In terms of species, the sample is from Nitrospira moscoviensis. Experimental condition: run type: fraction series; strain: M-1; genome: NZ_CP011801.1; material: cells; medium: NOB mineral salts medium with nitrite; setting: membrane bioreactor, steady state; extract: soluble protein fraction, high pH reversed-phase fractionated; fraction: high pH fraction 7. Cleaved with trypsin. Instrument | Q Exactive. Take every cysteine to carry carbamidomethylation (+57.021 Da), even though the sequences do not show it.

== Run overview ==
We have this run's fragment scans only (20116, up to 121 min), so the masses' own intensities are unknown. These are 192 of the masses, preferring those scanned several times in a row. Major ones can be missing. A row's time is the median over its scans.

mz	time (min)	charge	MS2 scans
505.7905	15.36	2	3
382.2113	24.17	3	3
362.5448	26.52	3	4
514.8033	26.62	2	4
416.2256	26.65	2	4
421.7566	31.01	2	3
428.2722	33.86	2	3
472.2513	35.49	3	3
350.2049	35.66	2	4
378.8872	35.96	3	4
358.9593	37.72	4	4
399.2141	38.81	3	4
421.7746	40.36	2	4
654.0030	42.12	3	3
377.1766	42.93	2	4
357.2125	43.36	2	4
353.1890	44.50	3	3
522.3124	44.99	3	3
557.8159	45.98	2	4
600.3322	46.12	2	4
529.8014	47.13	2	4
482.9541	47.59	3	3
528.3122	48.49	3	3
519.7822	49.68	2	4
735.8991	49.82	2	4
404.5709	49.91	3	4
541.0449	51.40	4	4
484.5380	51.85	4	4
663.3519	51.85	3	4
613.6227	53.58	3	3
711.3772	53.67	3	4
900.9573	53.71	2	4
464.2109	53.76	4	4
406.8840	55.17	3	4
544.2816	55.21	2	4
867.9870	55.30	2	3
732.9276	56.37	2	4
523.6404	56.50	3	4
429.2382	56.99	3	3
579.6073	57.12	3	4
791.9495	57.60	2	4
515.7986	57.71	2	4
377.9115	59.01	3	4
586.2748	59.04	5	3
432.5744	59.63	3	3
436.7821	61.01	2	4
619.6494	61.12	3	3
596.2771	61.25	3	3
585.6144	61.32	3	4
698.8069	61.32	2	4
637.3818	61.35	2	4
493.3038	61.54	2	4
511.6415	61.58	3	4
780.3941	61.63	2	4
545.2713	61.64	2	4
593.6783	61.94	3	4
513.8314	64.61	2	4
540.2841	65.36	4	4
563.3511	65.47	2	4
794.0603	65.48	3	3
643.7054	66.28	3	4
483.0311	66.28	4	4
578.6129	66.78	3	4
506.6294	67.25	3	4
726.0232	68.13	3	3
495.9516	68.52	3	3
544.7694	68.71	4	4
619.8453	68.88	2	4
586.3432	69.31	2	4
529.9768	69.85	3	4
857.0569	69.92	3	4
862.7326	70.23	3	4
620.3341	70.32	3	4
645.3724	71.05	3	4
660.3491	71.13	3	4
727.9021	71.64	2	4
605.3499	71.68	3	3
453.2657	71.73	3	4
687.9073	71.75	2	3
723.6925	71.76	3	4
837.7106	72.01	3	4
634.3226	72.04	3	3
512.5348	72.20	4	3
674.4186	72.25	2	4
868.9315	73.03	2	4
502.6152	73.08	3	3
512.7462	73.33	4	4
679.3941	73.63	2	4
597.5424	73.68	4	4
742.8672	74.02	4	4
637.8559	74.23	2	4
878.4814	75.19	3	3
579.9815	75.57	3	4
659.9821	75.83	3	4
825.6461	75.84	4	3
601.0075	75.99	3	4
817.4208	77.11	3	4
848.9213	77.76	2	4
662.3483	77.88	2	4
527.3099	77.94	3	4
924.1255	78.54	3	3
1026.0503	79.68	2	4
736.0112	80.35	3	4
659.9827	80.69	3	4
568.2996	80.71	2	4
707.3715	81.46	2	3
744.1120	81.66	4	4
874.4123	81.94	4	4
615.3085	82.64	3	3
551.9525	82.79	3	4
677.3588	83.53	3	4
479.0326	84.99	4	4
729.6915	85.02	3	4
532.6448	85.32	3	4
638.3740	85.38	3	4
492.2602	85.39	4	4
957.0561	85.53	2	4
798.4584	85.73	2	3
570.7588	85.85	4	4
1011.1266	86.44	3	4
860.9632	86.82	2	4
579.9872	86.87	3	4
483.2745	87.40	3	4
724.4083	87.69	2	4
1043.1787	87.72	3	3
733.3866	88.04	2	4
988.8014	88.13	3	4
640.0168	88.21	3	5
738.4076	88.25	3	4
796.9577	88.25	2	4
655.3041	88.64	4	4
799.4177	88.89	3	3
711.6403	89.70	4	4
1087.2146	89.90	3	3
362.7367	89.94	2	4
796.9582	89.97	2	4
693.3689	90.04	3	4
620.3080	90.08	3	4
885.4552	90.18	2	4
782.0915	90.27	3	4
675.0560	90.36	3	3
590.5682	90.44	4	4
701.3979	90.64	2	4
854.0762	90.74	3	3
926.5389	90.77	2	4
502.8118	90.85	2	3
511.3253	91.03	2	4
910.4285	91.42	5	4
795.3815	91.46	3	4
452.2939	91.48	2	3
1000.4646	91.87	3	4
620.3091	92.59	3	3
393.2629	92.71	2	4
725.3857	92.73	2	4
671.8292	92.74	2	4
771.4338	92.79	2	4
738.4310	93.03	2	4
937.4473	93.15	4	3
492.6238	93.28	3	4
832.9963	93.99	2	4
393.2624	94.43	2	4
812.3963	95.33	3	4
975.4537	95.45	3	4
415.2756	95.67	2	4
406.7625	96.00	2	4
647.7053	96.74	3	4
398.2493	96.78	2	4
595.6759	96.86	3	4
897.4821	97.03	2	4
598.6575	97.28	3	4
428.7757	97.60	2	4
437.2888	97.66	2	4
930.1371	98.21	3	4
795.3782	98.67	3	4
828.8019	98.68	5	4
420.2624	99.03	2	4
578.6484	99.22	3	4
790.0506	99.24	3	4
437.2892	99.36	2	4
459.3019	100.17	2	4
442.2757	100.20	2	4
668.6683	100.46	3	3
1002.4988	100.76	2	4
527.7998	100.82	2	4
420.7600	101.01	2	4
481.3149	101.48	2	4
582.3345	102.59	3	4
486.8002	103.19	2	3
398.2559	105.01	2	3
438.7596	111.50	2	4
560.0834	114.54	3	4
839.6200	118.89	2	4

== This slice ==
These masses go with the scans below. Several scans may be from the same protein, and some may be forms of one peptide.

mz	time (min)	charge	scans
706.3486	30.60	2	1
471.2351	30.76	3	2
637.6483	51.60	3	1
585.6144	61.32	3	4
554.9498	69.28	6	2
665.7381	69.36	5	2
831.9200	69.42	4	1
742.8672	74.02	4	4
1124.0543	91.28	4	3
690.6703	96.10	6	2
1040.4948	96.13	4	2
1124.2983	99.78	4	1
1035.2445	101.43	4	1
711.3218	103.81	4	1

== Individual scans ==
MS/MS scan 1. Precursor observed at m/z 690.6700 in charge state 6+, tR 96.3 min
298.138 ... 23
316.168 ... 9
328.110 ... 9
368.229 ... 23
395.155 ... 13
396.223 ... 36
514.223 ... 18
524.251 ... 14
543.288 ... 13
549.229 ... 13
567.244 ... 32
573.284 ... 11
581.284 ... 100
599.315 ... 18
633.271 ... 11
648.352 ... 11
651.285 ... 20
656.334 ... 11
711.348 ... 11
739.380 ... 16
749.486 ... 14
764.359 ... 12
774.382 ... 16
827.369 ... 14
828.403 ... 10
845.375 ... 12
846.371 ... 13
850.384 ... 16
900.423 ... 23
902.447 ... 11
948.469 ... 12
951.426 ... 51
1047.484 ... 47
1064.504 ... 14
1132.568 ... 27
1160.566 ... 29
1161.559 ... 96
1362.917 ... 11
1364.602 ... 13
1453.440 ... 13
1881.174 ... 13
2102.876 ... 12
Matched peaks: 581.284: y10 2+ | 1161.559: y10 | 951.426: y8 | 1047.484: y9-NH3 | 396.223: LPNA internal | 567.244: b6-H2O | 298.138: PEA internal | 651.285: y5 | 514.223: y4 | 774.382: y20 3+ | 850.384: y7 | 524.251: y9-NH3 2+ | 827.369: b8-H2O | 1064.504: y9 | 395.155: b4-H2O | 543.288: PNAIF internal | 845.375: b8 | 633.271: y5-H2O
Likeliest peptide: EGPEATPYLPNAIFTTNPFVRPDDYGIPITAQHHDDK selected as M+2, 55%
Source protein: Putative Nitrite oxidoreductase, alpha subunit (NITMOv2_4538, A0A0K2GJY5), if the peptide is right

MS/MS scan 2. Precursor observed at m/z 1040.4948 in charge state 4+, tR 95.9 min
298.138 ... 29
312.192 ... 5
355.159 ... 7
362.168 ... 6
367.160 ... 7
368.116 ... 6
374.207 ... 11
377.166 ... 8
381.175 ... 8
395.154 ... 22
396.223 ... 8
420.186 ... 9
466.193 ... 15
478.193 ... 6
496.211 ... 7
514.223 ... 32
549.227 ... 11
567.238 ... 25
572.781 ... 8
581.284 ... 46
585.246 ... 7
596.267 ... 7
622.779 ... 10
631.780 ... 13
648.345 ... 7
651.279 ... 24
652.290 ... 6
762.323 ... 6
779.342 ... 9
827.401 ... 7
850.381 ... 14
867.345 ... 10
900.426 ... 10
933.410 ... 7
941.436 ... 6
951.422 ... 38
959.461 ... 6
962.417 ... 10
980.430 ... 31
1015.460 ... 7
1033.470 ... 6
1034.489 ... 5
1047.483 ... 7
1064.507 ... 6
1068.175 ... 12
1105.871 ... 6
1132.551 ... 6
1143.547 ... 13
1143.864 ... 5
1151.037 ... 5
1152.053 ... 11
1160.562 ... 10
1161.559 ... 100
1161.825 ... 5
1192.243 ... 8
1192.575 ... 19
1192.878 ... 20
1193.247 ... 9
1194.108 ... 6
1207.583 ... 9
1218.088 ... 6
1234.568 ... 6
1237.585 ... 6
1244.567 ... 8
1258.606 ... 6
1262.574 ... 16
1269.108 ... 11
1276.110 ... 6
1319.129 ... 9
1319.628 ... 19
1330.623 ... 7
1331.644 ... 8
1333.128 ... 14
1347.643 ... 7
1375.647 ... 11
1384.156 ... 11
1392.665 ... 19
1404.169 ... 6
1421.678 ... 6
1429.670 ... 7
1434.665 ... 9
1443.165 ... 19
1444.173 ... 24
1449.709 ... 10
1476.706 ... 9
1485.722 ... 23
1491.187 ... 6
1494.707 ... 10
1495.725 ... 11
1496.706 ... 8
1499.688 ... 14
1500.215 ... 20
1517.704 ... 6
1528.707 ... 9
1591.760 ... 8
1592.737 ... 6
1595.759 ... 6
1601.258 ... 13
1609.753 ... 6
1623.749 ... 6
Matched peaks: no assignments
Likeliest peptide: none found

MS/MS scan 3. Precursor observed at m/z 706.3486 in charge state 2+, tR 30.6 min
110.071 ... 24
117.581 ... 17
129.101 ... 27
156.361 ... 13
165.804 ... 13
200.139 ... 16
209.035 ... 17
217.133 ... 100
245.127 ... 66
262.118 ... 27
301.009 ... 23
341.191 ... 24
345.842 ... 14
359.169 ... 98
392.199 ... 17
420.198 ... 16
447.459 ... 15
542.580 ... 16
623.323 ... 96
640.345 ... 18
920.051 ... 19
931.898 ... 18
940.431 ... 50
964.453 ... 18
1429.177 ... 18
Matched peaks: 217.133: a2 | 359.169: b3 | 623.323: y6 | 245.127: b2 | 262.118: FN internal | 129.101: y1-H2O | 341.191: y3 | 110.071: imm(H) | 420.198: y8 2+
Likeliest peptide: PFNITTDPNAHGK, 99%
Source protein: Putative Nitrite oxidoreductase, alpha subunit (NITMOv2_4538, A0A0K2GJY5)

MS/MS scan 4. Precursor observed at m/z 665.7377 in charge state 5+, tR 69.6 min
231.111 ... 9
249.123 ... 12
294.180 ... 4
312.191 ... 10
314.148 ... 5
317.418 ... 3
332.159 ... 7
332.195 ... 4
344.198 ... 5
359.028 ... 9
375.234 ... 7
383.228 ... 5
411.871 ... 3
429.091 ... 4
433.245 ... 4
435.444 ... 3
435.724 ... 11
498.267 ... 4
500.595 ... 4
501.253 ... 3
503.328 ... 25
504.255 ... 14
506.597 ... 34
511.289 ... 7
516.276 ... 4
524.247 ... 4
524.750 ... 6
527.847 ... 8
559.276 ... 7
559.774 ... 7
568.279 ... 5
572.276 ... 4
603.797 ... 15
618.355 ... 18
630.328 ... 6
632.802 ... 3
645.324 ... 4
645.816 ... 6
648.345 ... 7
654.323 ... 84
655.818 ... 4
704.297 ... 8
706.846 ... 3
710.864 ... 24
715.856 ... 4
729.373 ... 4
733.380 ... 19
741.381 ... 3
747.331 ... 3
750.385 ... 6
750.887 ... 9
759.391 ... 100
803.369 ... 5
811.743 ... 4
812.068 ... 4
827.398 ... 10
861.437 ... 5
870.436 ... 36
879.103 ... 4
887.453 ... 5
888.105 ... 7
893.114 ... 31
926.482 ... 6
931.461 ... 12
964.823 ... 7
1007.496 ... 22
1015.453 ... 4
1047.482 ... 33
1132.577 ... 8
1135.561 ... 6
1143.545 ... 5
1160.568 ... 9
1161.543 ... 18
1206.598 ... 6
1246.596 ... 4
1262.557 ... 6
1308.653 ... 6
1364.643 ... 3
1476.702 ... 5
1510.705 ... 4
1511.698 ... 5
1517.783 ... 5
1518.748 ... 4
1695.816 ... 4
Matched peaks: 759.391: y13 2+ | 654.323: y11 2+ | 870.436: y7 | 506.597: y13 3+ | 893.114: y23 3+ | 503.328: y4 | 710.864: y12 2+ | 1007.496: y8 | 733.380: y6 | 618.355: y5 | 603.797: y10 2+ | 504.255: y8 2+ | 249.123: FT internal | 435.724: y7 2+ | 312.191: PIT internal | 231.111: FT-H2O internal | 750.887: y13-NH3 2+ | 511.289: PITAQ internal | 559.774: y9-NH3 2+ | 648.345: PITAQH internal | 964.823: y25 3+ | 559.276: y9-H2O 2+ | 375.234: y3 | 645.816: y11-NH3 2+ | 1135.561: y9 | 750.385: y13-H2O 2+ | 1206.598: y10 | 630.328: b6-H2O | 568.279: y9 2+ | 344.198: PFV internal | 1517.783: y13 | 383.228: PITA internal | 516.276: b5-H2O | 294.180: PIT-H2O internal | 811.743: y21 3+ | 645.324: y11-H2O 2+ | 433.245: b4 | 332.195: b3
Likeliest peptide: AIFTTNPFVRPDDYGIPITAQHHDDKTVR, 99%
Source protein: Putative Nitrite oxidoreductase, alpha subunit (NITMOv2_4538, A0A0K2GJY5)

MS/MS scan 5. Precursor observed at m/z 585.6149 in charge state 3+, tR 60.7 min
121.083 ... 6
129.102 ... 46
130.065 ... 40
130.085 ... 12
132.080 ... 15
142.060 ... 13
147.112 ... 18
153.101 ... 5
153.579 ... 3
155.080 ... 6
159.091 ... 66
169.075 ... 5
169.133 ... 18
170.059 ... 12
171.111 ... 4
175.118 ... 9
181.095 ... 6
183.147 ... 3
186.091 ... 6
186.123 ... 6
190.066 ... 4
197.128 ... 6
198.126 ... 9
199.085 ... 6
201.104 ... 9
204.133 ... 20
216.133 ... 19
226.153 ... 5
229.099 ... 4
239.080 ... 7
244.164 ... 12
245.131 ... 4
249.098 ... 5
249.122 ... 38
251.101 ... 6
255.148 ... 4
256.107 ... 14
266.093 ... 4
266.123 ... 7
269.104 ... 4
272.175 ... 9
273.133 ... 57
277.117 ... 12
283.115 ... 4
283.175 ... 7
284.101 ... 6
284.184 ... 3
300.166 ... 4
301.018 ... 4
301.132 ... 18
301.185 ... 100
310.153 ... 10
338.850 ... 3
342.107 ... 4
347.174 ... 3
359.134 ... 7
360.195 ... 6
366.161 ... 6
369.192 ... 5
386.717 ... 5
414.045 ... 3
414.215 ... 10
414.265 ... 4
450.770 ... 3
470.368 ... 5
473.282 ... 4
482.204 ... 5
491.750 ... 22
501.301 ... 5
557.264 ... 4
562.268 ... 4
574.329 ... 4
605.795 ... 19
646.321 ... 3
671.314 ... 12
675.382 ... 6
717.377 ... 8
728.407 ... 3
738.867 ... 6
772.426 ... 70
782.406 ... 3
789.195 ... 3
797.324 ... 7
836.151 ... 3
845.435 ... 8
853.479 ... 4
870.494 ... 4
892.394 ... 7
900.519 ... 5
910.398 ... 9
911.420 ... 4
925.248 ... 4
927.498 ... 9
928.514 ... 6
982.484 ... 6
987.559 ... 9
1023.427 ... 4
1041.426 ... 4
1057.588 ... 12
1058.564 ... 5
Matched peaks: 301.185: y3 | 159.091: imm(W) | 273.133: a2 | 129.102: y1-H2O | 491.750: y9 2+ | 204.133: y2 | 605.795: y11 2+ | 147.112: y1 | 301.132: b2 | 671.314: y12 2+ | 130.085: y1-NH3 | 414.215: b3 | 910.398: b7 | 845.435: y8 | 717.377: y7 | 892.394: b7-H2O | 283.175: y3-H2O | 284.101: b2-NH3 | 366.161: PMH internal | 982.484: y9 | 186.123: y2-H2O | 501.301: y5 | 283.115: b2-H2O | 414.265: y4 | 557.264: y10 2+
Likeliest peptide: NWLMPMHQTDSLPGK, 99%
Source protein: Putative Nitrite oxidoreductase, alpha subunit (NITMOv2_4538, A0A0K2GJY5)
Likely also present: FEWGDMSKPTTLQGR (3+), giving 175.118: y1 | 277.117: b2 | 360.195: y3 | 473.282: y4 | 574.329: y5 | 772.426: y7 | 900.519: y8 | 987.559: y9

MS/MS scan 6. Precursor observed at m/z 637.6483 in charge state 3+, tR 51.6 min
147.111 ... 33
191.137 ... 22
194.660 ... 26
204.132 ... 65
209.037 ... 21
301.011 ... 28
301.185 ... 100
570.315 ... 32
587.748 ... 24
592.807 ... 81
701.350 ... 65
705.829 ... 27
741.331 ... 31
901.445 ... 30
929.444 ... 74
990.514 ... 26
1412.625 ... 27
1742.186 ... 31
Compared with scan 5, the neutral mass is about 156.10 Da heavier. The peaks in common include that scan's y1, y2 and y3. Shifted by that mass: that scan's b3 to 570.315 (b4 here).
Matched peaks: 301.185: y3 | 929.444: b7 | 204.132: y2 | 701.350: b5 | 147.111: y1 | 570.315: b4 | 901.445: a7 | 705.829: b11 2+
Likeliest peptide: RNWLMPMHQTDSLPGK, 90%
Source protein: Putative Nitrite oxidoreductase, alpha subunit (NITMOv2_4538, A0A0K2GJY5)

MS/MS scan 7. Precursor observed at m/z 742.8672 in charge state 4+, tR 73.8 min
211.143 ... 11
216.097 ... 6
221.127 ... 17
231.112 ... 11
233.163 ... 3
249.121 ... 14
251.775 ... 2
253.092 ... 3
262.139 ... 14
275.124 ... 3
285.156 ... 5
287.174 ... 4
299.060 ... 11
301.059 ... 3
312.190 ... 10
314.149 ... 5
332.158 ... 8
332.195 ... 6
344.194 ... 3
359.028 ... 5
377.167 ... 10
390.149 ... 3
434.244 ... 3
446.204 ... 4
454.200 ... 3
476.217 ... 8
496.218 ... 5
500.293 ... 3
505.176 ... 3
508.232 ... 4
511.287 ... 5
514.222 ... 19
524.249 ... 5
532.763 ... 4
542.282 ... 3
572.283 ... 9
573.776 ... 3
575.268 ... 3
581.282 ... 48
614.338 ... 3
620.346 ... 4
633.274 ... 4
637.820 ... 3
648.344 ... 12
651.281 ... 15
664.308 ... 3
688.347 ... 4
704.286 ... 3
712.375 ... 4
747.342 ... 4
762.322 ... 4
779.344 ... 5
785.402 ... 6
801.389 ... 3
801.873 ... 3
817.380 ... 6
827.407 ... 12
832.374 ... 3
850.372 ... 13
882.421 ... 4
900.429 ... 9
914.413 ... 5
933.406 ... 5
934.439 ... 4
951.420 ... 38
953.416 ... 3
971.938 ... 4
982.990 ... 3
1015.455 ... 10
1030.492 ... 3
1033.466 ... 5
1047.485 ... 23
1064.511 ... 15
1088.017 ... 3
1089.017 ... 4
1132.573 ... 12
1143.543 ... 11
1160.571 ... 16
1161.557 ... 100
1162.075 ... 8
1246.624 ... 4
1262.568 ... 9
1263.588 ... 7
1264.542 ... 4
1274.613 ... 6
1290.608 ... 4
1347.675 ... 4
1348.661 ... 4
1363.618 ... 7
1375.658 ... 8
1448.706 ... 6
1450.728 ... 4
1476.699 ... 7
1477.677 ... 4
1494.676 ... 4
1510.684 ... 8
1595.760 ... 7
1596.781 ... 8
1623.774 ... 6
Against scan 4, the neutral mass is about 356.21 Da lighter. Recurring here: scan 4's b3. Moved by the same mass: scan 4's y5 to 262.139 (y2 here), y6 to 377.167 (y3 here), y7 to 514.222 (y4 here), y8 to 651.281 (y5 here), y9 to 779.344 (y6 here).
Matched peaks: 1161.557: y10 | 581.282: y10 2+ | 951.420: y8 | 1047.485: y9-NH3 | 514.222: y4 | 221.127: FT-CO internal | 1064.511: y9 | 651.281: y5 | 249.121: FT internal | 262.139: y2 | 850.372: y7 | 648.344: b6 | 1143.543: y10-H2O | 211.143: IP internal | 231.112: FT-H2O internal | 312.190: PIT internal | 377.167: y3 | 572.283: y10-H2O 2+ | 476.217: y8 2+ | 1476.699: y13-H2O | 216.097: TN internal | 332.195: b3 | 511.287: PITAQ internal | 496.218: y4-H2O | 524.249: y9-NH3 2+ | 779.344: y6 | 933.406: y8-H2O | 762.322: y6-NH3 | 532.763: y9 2+ | 1477.677: y13-NH3 | 633.274: y5-H2O | 712.375: PFVRPD internal | 505.176: HHDD internal | 1030.492: y18-NH3 2+ | 637.820: y11 2+ | 500.293: PFVR internal | 390.149: HHD internal | 832.374: y7-H2O | 275.124: HH internal | 614.338: b11-NH3 2+ | 344.194: PFV internal | 253.092: HD internal
Likeliest peptide: AIFTTNPFVRPDDYGIPITAQHHDDK, 90%
Source protein: Putative Nitrite oxidoreductase, alpha subunit (NITMOv2_4538, A0A0K2GJY5)

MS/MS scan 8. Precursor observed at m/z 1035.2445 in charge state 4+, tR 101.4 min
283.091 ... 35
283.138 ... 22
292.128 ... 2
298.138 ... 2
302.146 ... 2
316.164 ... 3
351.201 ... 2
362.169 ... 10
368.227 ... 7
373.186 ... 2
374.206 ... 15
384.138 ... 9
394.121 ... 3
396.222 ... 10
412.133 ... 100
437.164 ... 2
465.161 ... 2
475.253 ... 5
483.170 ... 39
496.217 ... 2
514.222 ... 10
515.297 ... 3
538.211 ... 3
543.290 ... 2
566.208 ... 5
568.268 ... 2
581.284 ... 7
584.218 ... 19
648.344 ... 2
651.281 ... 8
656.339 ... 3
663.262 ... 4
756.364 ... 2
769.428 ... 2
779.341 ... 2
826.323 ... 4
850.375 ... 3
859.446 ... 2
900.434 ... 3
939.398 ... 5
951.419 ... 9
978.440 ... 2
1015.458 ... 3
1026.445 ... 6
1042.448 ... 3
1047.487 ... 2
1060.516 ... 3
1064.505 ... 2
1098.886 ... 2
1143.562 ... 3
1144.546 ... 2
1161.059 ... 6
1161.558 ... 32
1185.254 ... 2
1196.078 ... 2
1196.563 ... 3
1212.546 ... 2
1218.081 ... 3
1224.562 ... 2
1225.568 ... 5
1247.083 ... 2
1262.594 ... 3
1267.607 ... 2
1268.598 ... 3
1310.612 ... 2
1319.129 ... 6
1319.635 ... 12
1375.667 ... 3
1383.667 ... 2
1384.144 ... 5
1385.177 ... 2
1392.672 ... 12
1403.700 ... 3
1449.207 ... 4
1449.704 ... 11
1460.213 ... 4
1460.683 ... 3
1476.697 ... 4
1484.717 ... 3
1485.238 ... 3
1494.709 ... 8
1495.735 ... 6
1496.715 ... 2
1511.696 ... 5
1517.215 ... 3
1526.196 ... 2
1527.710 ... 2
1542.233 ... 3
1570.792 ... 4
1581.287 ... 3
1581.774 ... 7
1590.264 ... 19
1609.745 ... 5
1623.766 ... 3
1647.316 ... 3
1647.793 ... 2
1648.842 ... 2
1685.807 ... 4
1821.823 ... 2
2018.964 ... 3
Relative to scan 7, the neutral mass is about 1169.51 Da heavier. Recurring here: scan 7's y4, y5, y6, y7, y8, y9, y10 and y10 2+.
Matched peaks: 1161.558: y10 | 374.206: PYL internal | 1392.672: y24 2+ | 1319.635: y23 2+ 13C | 1449.704: y25 2+ 13C | 514.222: y4 | 362.169: TPY internal | 951.419: y8 | 651.281: y5 | 1494.709: y13 | 1581.774: y28-H2O 2+ | 581.284: y10 2+ | 1319.129: y23 2+ | 1161.059: y20 2+ | 1384.144: y24-NH3 2+ | 1609.745: y14 | 475.253: TPYL internal | 1685.807: b16-H2O | 1476.697: y13-H2O | 1449.207: y25 2+ | 1647.316: y29 2+ | 1218.081: y21 2+ | 394.121: DDY internal | 850.375: y7 | 1484.717: y26 2+ | 1143.562: y10-H2O | 1268.598: y22 2+ | 1542.233: y27 2+ | 1064.505: y9 | 1144.546: y10-NH3 | 1821.823: y16 | 496.217: y4-H2O | 1383.667: y24-H2O 2+ | 779.341: y6 | 1047.487: y9-NH3 | 1310.612: y23-NH3 2+ | 1185.254: y31 3+ | 648.344: PITAQH internal | 298.138: PEA internal
Likeliest peptide: EGPEATPYLPN(deam)AIFTTNPFVRPDDYGIPITAQHHDDK, 60% / EGPEATPYLPNAIFTTNPFVRPDDYGIPITAQHHDDK selected as M+1, 15%
The 1 Da shift has two readings: isotope or deamidation.
Source protein: Putative Nitrite oxidoreductase, alpha subunit (NITMOv2_4538, A0A0K2GJY5), if the peptide is right

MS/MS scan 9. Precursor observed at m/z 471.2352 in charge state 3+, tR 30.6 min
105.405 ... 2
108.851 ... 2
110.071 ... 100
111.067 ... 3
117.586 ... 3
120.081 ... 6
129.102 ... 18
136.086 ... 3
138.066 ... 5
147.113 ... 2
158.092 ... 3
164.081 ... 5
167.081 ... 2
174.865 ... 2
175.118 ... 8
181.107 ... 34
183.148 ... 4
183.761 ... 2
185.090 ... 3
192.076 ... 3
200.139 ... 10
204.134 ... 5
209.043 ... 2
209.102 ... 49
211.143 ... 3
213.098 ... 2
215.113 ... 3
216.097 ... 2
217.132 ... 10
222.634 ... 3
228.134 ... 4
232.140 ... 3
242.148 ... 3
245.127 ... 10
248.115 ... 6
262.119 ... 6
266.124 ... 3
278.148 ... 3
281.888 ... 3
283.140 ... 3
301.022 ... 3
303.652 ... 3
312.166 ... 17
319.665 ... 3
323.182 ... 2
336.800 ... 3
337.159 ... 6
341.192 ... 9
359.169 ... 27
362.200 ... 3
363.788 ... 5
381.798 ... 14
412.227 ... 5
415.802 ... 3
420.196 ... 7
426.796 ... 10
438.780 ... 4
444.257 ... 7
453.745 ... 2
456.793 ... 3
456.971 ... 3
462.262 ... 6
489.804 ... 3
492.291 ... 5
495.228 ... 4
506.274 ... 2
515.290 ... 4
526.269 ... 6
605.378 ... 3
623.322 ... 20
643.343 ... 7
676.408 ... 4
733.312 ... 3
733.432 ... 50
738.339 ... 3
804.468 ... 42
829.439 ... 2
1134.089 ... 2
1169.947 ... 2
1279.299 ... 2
The same neutral mass as scan 3, in a different charge state and at about the same time. Shared peaks include that scan's b2, b3, y3, y6 and y8 2+.
Matched peaks: 110.071: imm(H) | 359.169: b3 | 623.322: y6 | 129.102: y1-H2O | 312.166: y6 2+ | 217.132: a2 | 245.127: b2 | 341.192: y3 | 420.196: y8 2+ | 526.269: y5 | 120.081: imm(F) | 204.134: y2 | 412.227: y4 | 303.652: y6-NH3 2+ | 283.140: PNA internal | 738.339: y7 | 266.124: AHG internal | 147.113: y1 | 323.182: y3-H2O
Likeliest peptide: PFNITTDPNAHGK, 99%
Source protein: Putative Nitrite oxidoreductase, alpha subunit (NITMOv2_4538, A0A0K2GJY5)

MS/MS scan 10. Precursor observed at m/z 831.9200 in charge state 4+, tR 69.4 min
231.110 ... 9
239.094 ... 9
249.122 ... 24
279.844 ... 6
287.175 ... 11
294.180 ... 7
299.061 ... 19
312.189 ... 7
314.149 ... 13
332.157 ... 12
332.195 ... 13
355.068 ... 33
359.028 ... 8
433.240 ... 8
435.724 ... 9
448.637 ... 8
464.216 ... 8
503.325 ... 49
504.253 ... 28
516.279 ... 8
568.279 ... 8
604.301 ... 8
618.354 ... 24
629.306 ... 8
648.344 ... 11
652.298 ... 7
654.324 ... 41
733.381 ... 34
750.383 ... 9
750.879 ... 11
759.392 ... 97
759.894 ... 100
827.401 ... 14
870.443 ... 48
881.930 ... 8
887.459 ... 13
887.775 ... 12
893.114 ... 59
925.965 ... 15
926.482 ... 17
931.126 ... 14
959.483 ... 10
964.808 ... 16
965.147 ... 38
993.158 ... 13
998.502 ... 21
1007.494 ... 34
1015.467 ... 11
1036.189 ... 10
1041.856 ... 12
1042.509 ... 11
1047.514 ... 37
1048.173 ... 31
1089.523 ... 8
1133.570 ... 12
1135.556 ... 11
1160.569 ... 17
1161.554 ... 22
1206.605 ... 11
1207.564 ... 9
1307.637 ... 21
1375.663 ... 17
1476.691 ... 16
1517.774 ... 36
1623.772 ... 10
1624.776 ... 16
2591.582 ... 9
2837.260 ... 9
The same neutral mass as scan 4, at another charge and at about the same time. The peaks in common include scan 4's y9, y9 2+, y10, y11 2+, y13, y13 2+, y23 3+ and y25 3+.
Matched peaks: 759.894: y13 2+ 13C | 759.392: y13 2+ | 893.114: y23 3+ | 503.325: y4 | 870.443: y7 | 654.324: y11 2+ | 965.147: y25 3+ 13C | 1047.514: y27 3+ | 1517.774: y13 | 1007.494: y8 | 733.381: y6 | 504.253: y8 2+ | 249.122: FT internal | 618.354: y5 | 998.502: y26 3+ | 1307.637: y11 | 964.808: y25 3+ | 925.965: y16 2+ | 931.126: y24 3+ | 332.195: b3 | 648.344: PITAQH internal | 1135.556: y9 | 1206.605: y10 | 750.879: y13-NH3 2+ | 231.110: FT-H2O internal | 435.724: y7 2+ | 750.383: y13-H2O 2+ | 516.279: b5-H2O | 1089.523: y19 2+ | 568.279: y9 2+ | 433.240: b4 | 312.189: PIT internal | 294.180: PIT-H2O internal
Likeliest peptide: AIFTTNPFVRPDDYGIPITAQHHDDKTVR, 99%
Source protein: Putative Nitrite oxidoreductase, alpha subunit (NITMOv2_4538, A0A0K2GJY5)

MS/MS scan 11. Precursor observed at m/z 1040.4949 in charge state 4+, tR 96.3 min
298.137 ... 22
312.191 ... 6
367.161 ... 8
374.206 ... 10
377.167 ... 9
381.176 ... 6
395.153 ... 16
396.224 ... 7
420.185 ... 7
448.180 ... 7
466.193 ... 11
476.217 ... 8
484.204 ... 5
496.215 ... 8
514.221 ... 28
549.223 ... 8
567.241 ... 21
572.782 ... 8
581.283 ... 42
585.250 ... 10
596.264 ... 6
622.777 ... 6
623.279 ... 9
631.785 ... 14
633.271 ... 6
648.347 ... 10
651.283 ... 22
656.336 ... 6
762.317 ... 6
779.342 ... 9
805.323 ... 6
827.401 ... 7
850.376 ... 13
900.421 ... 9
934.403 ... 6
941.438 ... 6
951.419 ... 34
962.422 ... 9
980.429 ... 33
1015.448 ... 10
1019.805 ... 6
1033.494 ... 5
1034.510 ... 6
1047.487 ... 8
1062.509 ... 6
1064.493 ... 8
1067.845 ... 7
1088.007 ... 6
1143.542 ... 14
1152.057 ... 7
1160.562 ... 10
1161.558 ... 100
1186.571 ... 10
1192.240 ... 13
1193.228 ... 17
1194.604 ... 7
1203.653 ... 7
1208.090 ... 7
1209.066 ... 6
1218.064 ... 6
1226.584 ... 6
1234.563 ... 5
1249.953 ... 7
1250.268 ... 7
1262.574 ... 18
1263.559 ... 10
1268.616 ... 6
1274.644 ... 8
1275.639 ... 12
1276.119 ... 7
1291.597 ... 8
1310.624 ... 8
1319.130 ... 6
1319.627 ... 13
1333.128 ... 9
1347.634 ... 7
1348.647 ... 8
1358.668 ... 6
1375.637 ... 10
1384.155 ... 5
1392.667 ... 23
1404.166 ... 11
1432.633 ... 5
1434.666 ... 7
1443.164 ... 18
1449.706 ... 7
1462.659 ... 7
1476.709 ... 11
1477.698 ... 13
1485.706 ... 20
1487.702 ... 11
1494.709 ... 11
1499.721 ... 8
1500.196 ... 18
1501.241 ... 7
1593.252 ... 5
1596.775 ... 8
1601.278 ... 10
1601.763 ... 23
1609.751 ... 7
Matched peaks: no assignments
Likeliest peptide: unidentified

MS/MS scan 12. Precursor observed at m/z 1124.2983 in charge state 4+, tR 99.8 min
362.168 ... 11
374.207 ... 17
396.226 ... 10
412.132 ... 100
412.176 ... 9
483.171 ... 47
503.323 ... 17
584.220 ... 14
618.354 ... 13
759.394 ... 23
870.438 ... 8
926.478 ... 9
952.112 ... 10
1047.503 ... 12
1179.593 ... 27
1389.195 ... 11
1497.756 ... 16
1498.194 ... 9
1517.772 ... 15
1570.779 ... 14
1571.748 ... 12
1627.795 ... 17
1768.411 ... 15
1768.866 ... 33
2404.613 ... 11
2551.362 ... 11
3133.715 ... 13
Matched peaks: 1768.866: y31 2+ | 1179.593: y31 3+ | 759.394: y13 2+ | 503.323: y4 | 374.207: PYL internal | 1517.772: y13 | 1570.779: y27 2+ | 618.354: y5 | 1047.503: y27 3+ | 362.168: TPY internal | 870.438: y7
Likeliest peptide: EGPEATPYLPN(deam)AIFTTNPFVRPDDYGIPITAQHHDDKTVR, 35% / EGPEATPYLPNAIFTTN(deam)PFVRPDDYGIPITAQHHDDKTVR, 15%
Same sequence; the site is what is uncertain.
Source protein: Putative Nitrite oxidoreductase, alpha subunit (NITMOv2_4538, A0A0K2GJY5), if the peptide is right

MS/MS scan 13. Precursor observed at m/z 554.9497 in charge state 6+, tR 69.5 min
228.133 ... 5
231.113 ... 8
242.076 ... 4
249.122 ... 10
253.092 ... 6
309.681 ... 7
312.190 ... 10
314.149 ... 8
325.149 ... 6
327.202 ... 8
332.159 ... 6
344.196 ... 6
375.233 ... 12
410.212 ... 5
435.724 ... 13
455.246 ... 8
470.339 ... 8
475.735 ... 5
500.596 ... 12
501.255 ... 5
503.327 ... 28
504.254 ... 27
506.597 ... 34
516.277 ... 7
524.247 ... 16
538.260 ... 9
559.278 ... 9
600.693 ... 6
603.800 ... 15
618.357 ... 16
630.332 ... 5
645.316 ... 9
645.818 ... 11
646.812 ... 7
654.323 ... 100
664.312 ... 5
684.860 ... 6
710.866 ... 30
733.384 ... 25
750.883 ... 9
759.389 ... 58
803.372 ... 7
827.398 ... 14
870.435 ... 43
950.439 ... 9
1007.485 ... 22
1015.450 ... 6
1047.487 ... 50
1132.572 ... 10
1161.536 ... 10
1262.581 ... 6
The same neutral mass as scan 4, in a different charge state and at about the same time. Shared peaks include that scan's y7 2+, y8, y8 2+, y10 2+, y11 2+, y12 2+, y13 2+ and y13 3+.
Matched peaks: 654.323: y11 2+ | 759.389: y13 2+ | 870.435: y7 | 506.597: y13 3+ | 710.866: y12 2+ | 503.327: y4 | 504.254: y8 2+ | 733.384: y6 | 1007.485: y8 | 618.357: y5 | 603.800: y10 2+ | 435.724: y7 2+ | 375.233: y3 | 645.818: y11-NH3 2+ | 249.122: FT internal | 312.190: PIT internal | 645.316: y11-H2O 2+ | 750.883: y13-NH3 2+ | 559.278: y9-H2O 2+ | 231.113: FT-H2O internal | 309.681: y5 2+ | 516.277: b5-H2O | 253.092: HD internal | 344.196: PFV internal
Likeliest peptide: AIFTTNPFVRPDDYGIPITAQHHDDKTVR, 90%
Source protein: Putative Nitrite oxidoreductase, alpha subunit (NITMOv2_4538, A0A0K2GJY5)

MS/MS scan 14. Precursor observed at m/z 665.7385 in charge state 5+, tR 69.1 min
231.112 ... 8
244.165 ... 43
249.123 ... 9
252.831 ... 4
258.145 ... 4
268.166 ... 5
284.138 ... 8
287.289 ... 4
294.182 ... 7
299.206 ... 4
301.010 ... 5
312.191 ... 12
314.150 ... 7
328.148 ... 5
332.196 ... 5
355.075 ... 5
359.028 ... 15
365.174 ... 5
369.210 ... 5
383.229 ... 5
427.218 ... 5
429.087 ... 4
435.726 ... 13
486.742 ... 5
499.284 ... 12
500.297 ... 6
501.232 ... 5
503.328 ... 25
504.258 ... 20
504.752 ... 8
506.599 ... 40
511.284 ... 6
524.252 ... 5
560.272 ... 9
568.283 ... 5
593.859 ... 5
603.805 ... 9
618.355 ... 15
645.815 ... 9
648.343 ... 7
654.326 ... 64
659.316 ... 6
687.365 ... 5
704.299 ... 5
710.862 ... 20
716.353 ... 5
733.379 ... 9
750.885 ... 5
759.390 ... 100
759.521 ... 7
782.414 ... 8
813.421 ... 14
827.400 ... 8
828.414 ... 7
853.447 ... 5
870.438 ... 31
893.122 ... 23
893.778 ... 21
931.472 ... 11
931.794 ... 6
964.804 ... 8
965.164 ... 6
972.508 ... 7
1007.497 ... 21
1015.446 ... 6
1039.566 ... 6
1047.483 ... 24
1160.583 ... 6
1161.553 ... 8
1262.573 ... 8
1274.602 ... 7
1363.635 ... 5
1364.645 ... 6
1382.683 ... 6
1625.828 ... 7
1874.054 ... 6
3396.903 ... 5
Same neutral mass as scan 13, at another charge and at about the same time. The peaks in common include that scan's y7 2+, y8, y8 2+, y10 2+, y11 2+, y12 2+, y13 2+ and y13 3+.
Matched peaks: 759.390: y13 2+ | 654.326: y11 2+ | 506.599: y13 3+ | 870.438: y7 | 503.328: y4 | 893.122: y23 3+ | 1007.497: y8 | 710.862: y12 2+ | 504.258: y8 2+ | 618.355: y5 | 435.726: y7 2+ | 312.191: PIT internal | 249.123: FT internal | 733.379: y6 | 603.805: y10 2+ | 645.815: y11-NH3 2+ | 231.112: FT-H2O internal | 964.804: y25 3+ | 648.343: b6 | 294.182: PIT-H2O internal | 511.284: PITAQ internal | 500.297: PFVR internal | 750.885: y13-NH3 2+ | 568.283: y9 2+ | 332.196: b3 | 716.353: y6-NH3 | 383.229: PITA internal | 427.218: y7-NH3 2+ | 268.166: GIP internal
Likeliest peptide: AIFTTNPFVRPDDYGIPITAQHHDDKTVR, 90%
Source protein: Putative Nitrite oxidoreductase, alpha subunit (NITMOv2_4538, A0A0K2GJY5)

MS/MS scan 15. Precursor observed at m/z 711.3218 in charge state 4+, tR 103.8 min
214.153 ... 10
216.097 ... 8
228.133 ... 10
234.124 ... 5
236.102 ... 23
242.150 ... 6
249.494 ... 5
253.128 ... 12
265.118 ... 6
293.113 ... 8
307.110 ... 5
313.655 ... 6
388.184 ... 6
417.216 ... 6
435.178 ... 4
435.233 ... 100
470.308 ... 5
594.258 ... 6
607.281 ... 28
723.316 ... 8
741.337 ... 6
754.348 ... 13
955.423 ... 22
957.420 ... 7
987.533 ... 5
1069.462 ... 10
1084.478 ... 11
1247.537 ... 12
Matched peaks: 435.233: y3 | 607.281: y5 | 955.423: y8 | 754.348: y6 | 1247.537: y10 | 253.128: b2 | 228.133: VQ internal | 1069.462: b9 | 214.153: QI-CO internal | 723.316: b6-H2O | 216.097: SQ internal | 293.113: YE internal | 265.118: YE-CO internal | 242.150: QI internal
Likeliest peptide: VH(ox)SQWSVNDWVQIYESNFGDPYR, 30% / VHSQW(ox)SVNDWVQIYESNFGDPYR, 5%
Same sequence; the site is what is uncertain.
Source protein: Putative Nitrite oxidoreductase, alpha subunit (NITMOv2_4538, A0A0K2GJY5), if the peptide is right

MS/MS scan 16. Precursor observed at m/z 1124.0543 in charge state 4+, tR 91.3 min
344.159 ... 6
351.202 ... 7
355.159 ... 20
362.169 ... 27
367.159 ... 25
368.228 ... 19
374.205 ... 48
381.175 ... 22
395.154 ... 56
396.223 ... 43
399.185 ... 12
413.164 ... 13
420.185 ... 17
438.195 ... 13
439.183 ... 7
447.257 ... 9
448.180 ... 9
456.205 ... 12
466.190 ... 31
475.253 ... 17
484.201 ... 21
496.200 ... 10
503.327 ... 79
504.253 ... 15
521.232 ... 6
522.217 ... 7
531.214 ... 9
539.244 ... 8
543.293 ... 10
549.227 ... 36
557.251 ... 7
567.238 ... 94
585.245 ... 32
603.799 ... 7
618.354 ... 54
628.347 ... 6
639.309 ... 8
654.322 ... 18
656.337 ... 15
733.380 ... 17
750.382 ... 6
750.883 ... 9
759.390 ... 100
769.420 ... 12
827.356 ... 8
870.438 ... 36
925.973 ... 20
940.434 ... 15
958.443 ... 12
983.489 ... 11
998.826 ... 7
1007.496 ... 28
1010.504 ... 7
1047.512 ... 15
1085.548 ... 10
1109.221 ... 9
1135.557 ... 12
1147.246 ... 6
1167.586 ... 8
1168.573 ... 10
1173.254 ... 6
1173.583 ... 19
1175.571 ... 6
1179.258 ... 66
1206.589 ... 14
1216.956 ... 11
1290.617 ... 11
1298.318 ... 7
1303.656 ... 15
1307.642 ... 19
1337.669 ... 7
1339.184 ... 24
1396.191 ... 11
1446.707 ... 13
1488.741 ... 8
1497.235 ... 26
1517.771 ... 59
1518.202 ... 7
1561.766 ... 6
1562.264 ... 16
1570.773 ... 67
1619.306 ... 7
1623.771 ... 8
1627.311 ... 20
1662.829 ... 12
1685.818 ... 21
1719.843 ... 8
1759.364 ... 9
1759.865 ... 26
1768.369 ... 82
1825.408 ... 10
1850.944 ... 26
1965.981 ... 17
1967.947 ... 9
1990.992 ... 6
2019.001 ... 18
Relative to scan 14, this peptide measures about 1168.53 Da heavier. The peaks in common include that scan's y5, y6, y7, y8, y8 2+, y10 2+, y11 2+ and y13 2+.
Matched peaks: 759.390: y13 2+ | 567.238: b6-H2O | 1768.369: y31 2+ | 503.327: y4 | 1570.773: y27 2+ | 1179.258: y31 3+ | 1517.771: y13 | 395.154: b4-H2O | 618.354: y5 | 374.205: PYL internal | 396.223: LPNA internal | 870.438: y7 | 585.245: b6 | 466.190: b5-H2O | 1007.496: y8 | 362.169: TPY internal | 1759.865: y31-NH3 2+ | 1497.235: y26 2+ | 1850.944: y16 | 1339.184: y23 2+ | 484.201: b5 | 1627.311: y28 2+ | 355.159: GPEA internal | 925.973: y16 2+ | 1307.642: y11 | 654.322: y11 2+ | 1965.981: y17 | 733.380: y6 | 475.253: TPYL internal | 1562.264: y27-NH3 2+ | 940.434: b9-H2O | 656.337: PYLPNA internal | 1303.656: y34 3+ | 504.253: y8 2+ | 1047.512: y27 3+ | 1206.589: y10 | 1446.707: y25 2+ | 413.164: b4 | 399.185: PEAT internal | 456.205: a5 | 958.443: b9 | 1135.557: y9 | 1662.829: y29 2+ | 1396.191: y24 2+ | 1290.617: y11-NH3 | 983.489: y17 2+ | 1216.956: y32 3+ | 543.293: PNAIF internal | 1759.364: y31-H2O 2+ | 750.883: y13-NH3 2+ | 827.356: b8-H2O | 1167.586: y20 2+ | 1719.843: y30 2+ | 603.799: y10 2+ | 557.251: a6 | 1561.766: y27-H2O 2+ | 344.159: TPY-H2O internal | 750.382: y13-H2O 2+
Likeliest peptide: EGPEATPYLPNAIFTTNPFVRPDDYGIPITAQHHDDKTVR, 99%
Source protein: Putative Nitrite oxidoreductase, alpha subunit (NITMOv2_4538, A0A0K2GJY5)

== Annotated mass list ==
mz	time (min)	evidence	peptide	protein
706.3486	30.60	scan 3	PFNITTDPNAHGK	Putative Nitrite oxidoreductase, alpha subunit (A0A0K2GJY5)
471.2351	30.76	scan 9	PFNITTDPNAHGK	Putative Nitrite oxidoreductase, alpha subunit (A0A0K2GJY5)
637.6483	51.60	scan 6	RNWLMPMHQTDSLPGK	Putative Nitrite oxidoreductase, alpha subunit (A0A0K2GJY5)
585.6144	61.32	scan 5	NWLMPMHQTDSLPGK	Putative Nitrite oxidoreductase, alpha subunit (A0A0K2GJY5)
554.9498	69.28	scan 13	AIFTTNPFVRPDDYGIPITAQHHDDKTVR	Putative Nitrite oxidoreductase, alpha subunit (A0A0K2GJY5)
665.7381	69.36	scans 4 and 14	AIFTTNPFVRPDDYGIPITAQHHDDKTVR	Putative Nitrite oxidoreductase, alpha subunit (A0A0K2GJY5)
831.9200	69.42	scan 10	AIFTTNPFVRPDDYGIPITAQHHDDKTVR	Putative Nitrite oxidoreductase, alpha subunit (A0A0K2GJY5)
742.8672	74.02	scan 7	AIFTTNPFVRPDDYGIPITAQHHDDK	Putative Nitrite oxidoreductase, alpha subunit (A0A0K2GJY5)
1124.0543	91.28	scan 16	EGPEATPYLPNAIFTTNPFVRPDDYGIPITAQHHDDKTVR	Putative Nitrite oxidoreductase, alpha subunit (A0A0K2GJY5)
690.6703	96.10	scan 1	EGPEATPYLPNAIFTTNPFVRPDDYGIPITAQHHDDK selected as M+2 (uncertain)	Putative Nitrite oxidoreductase, alpha subunit (A0A0K2GJY5), if the peptide is right
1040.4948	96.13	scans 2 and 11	unassigned	-
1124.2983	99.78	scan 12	EGPEATPYLPN(deam)AIFTTNPFVRPDDYGIPITAQHHDDKTVR (only a guess)	Putative Nitrite oxidoreductase, alpha subunit (A0A0K2GJY5), if the peptide is right
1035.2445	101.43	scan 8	EGPEATPYLPN(deam)AIFTTNPFVRPDDYGIPITAQHHDDK (uncertain)	Putative Nitrite oxidoreductase, alpha subunit (A0A0K2GJY5), if the peptide is right
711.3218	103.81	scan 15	VH(ox)SQWSVNDWVQIYESNFGDPYR (only a guess)	Putative Nitrite oxidoreductase, alpha subunit (A0A0K2GJY5), if the peptide is right

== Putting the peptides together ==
- Scans 3, 4, 5, 6, 7, 9, 10, 13, 14 and 16: 6 peptides of Putative Nitrite oxidoreductase, alpha subunit (NITMOv2_4538, A0A0K2GJY5). These scans cover residues 590-602, 845-884 and 1058-1073 of its 1145 residues. Scans 1, 8, 12 and 15 may belong here too.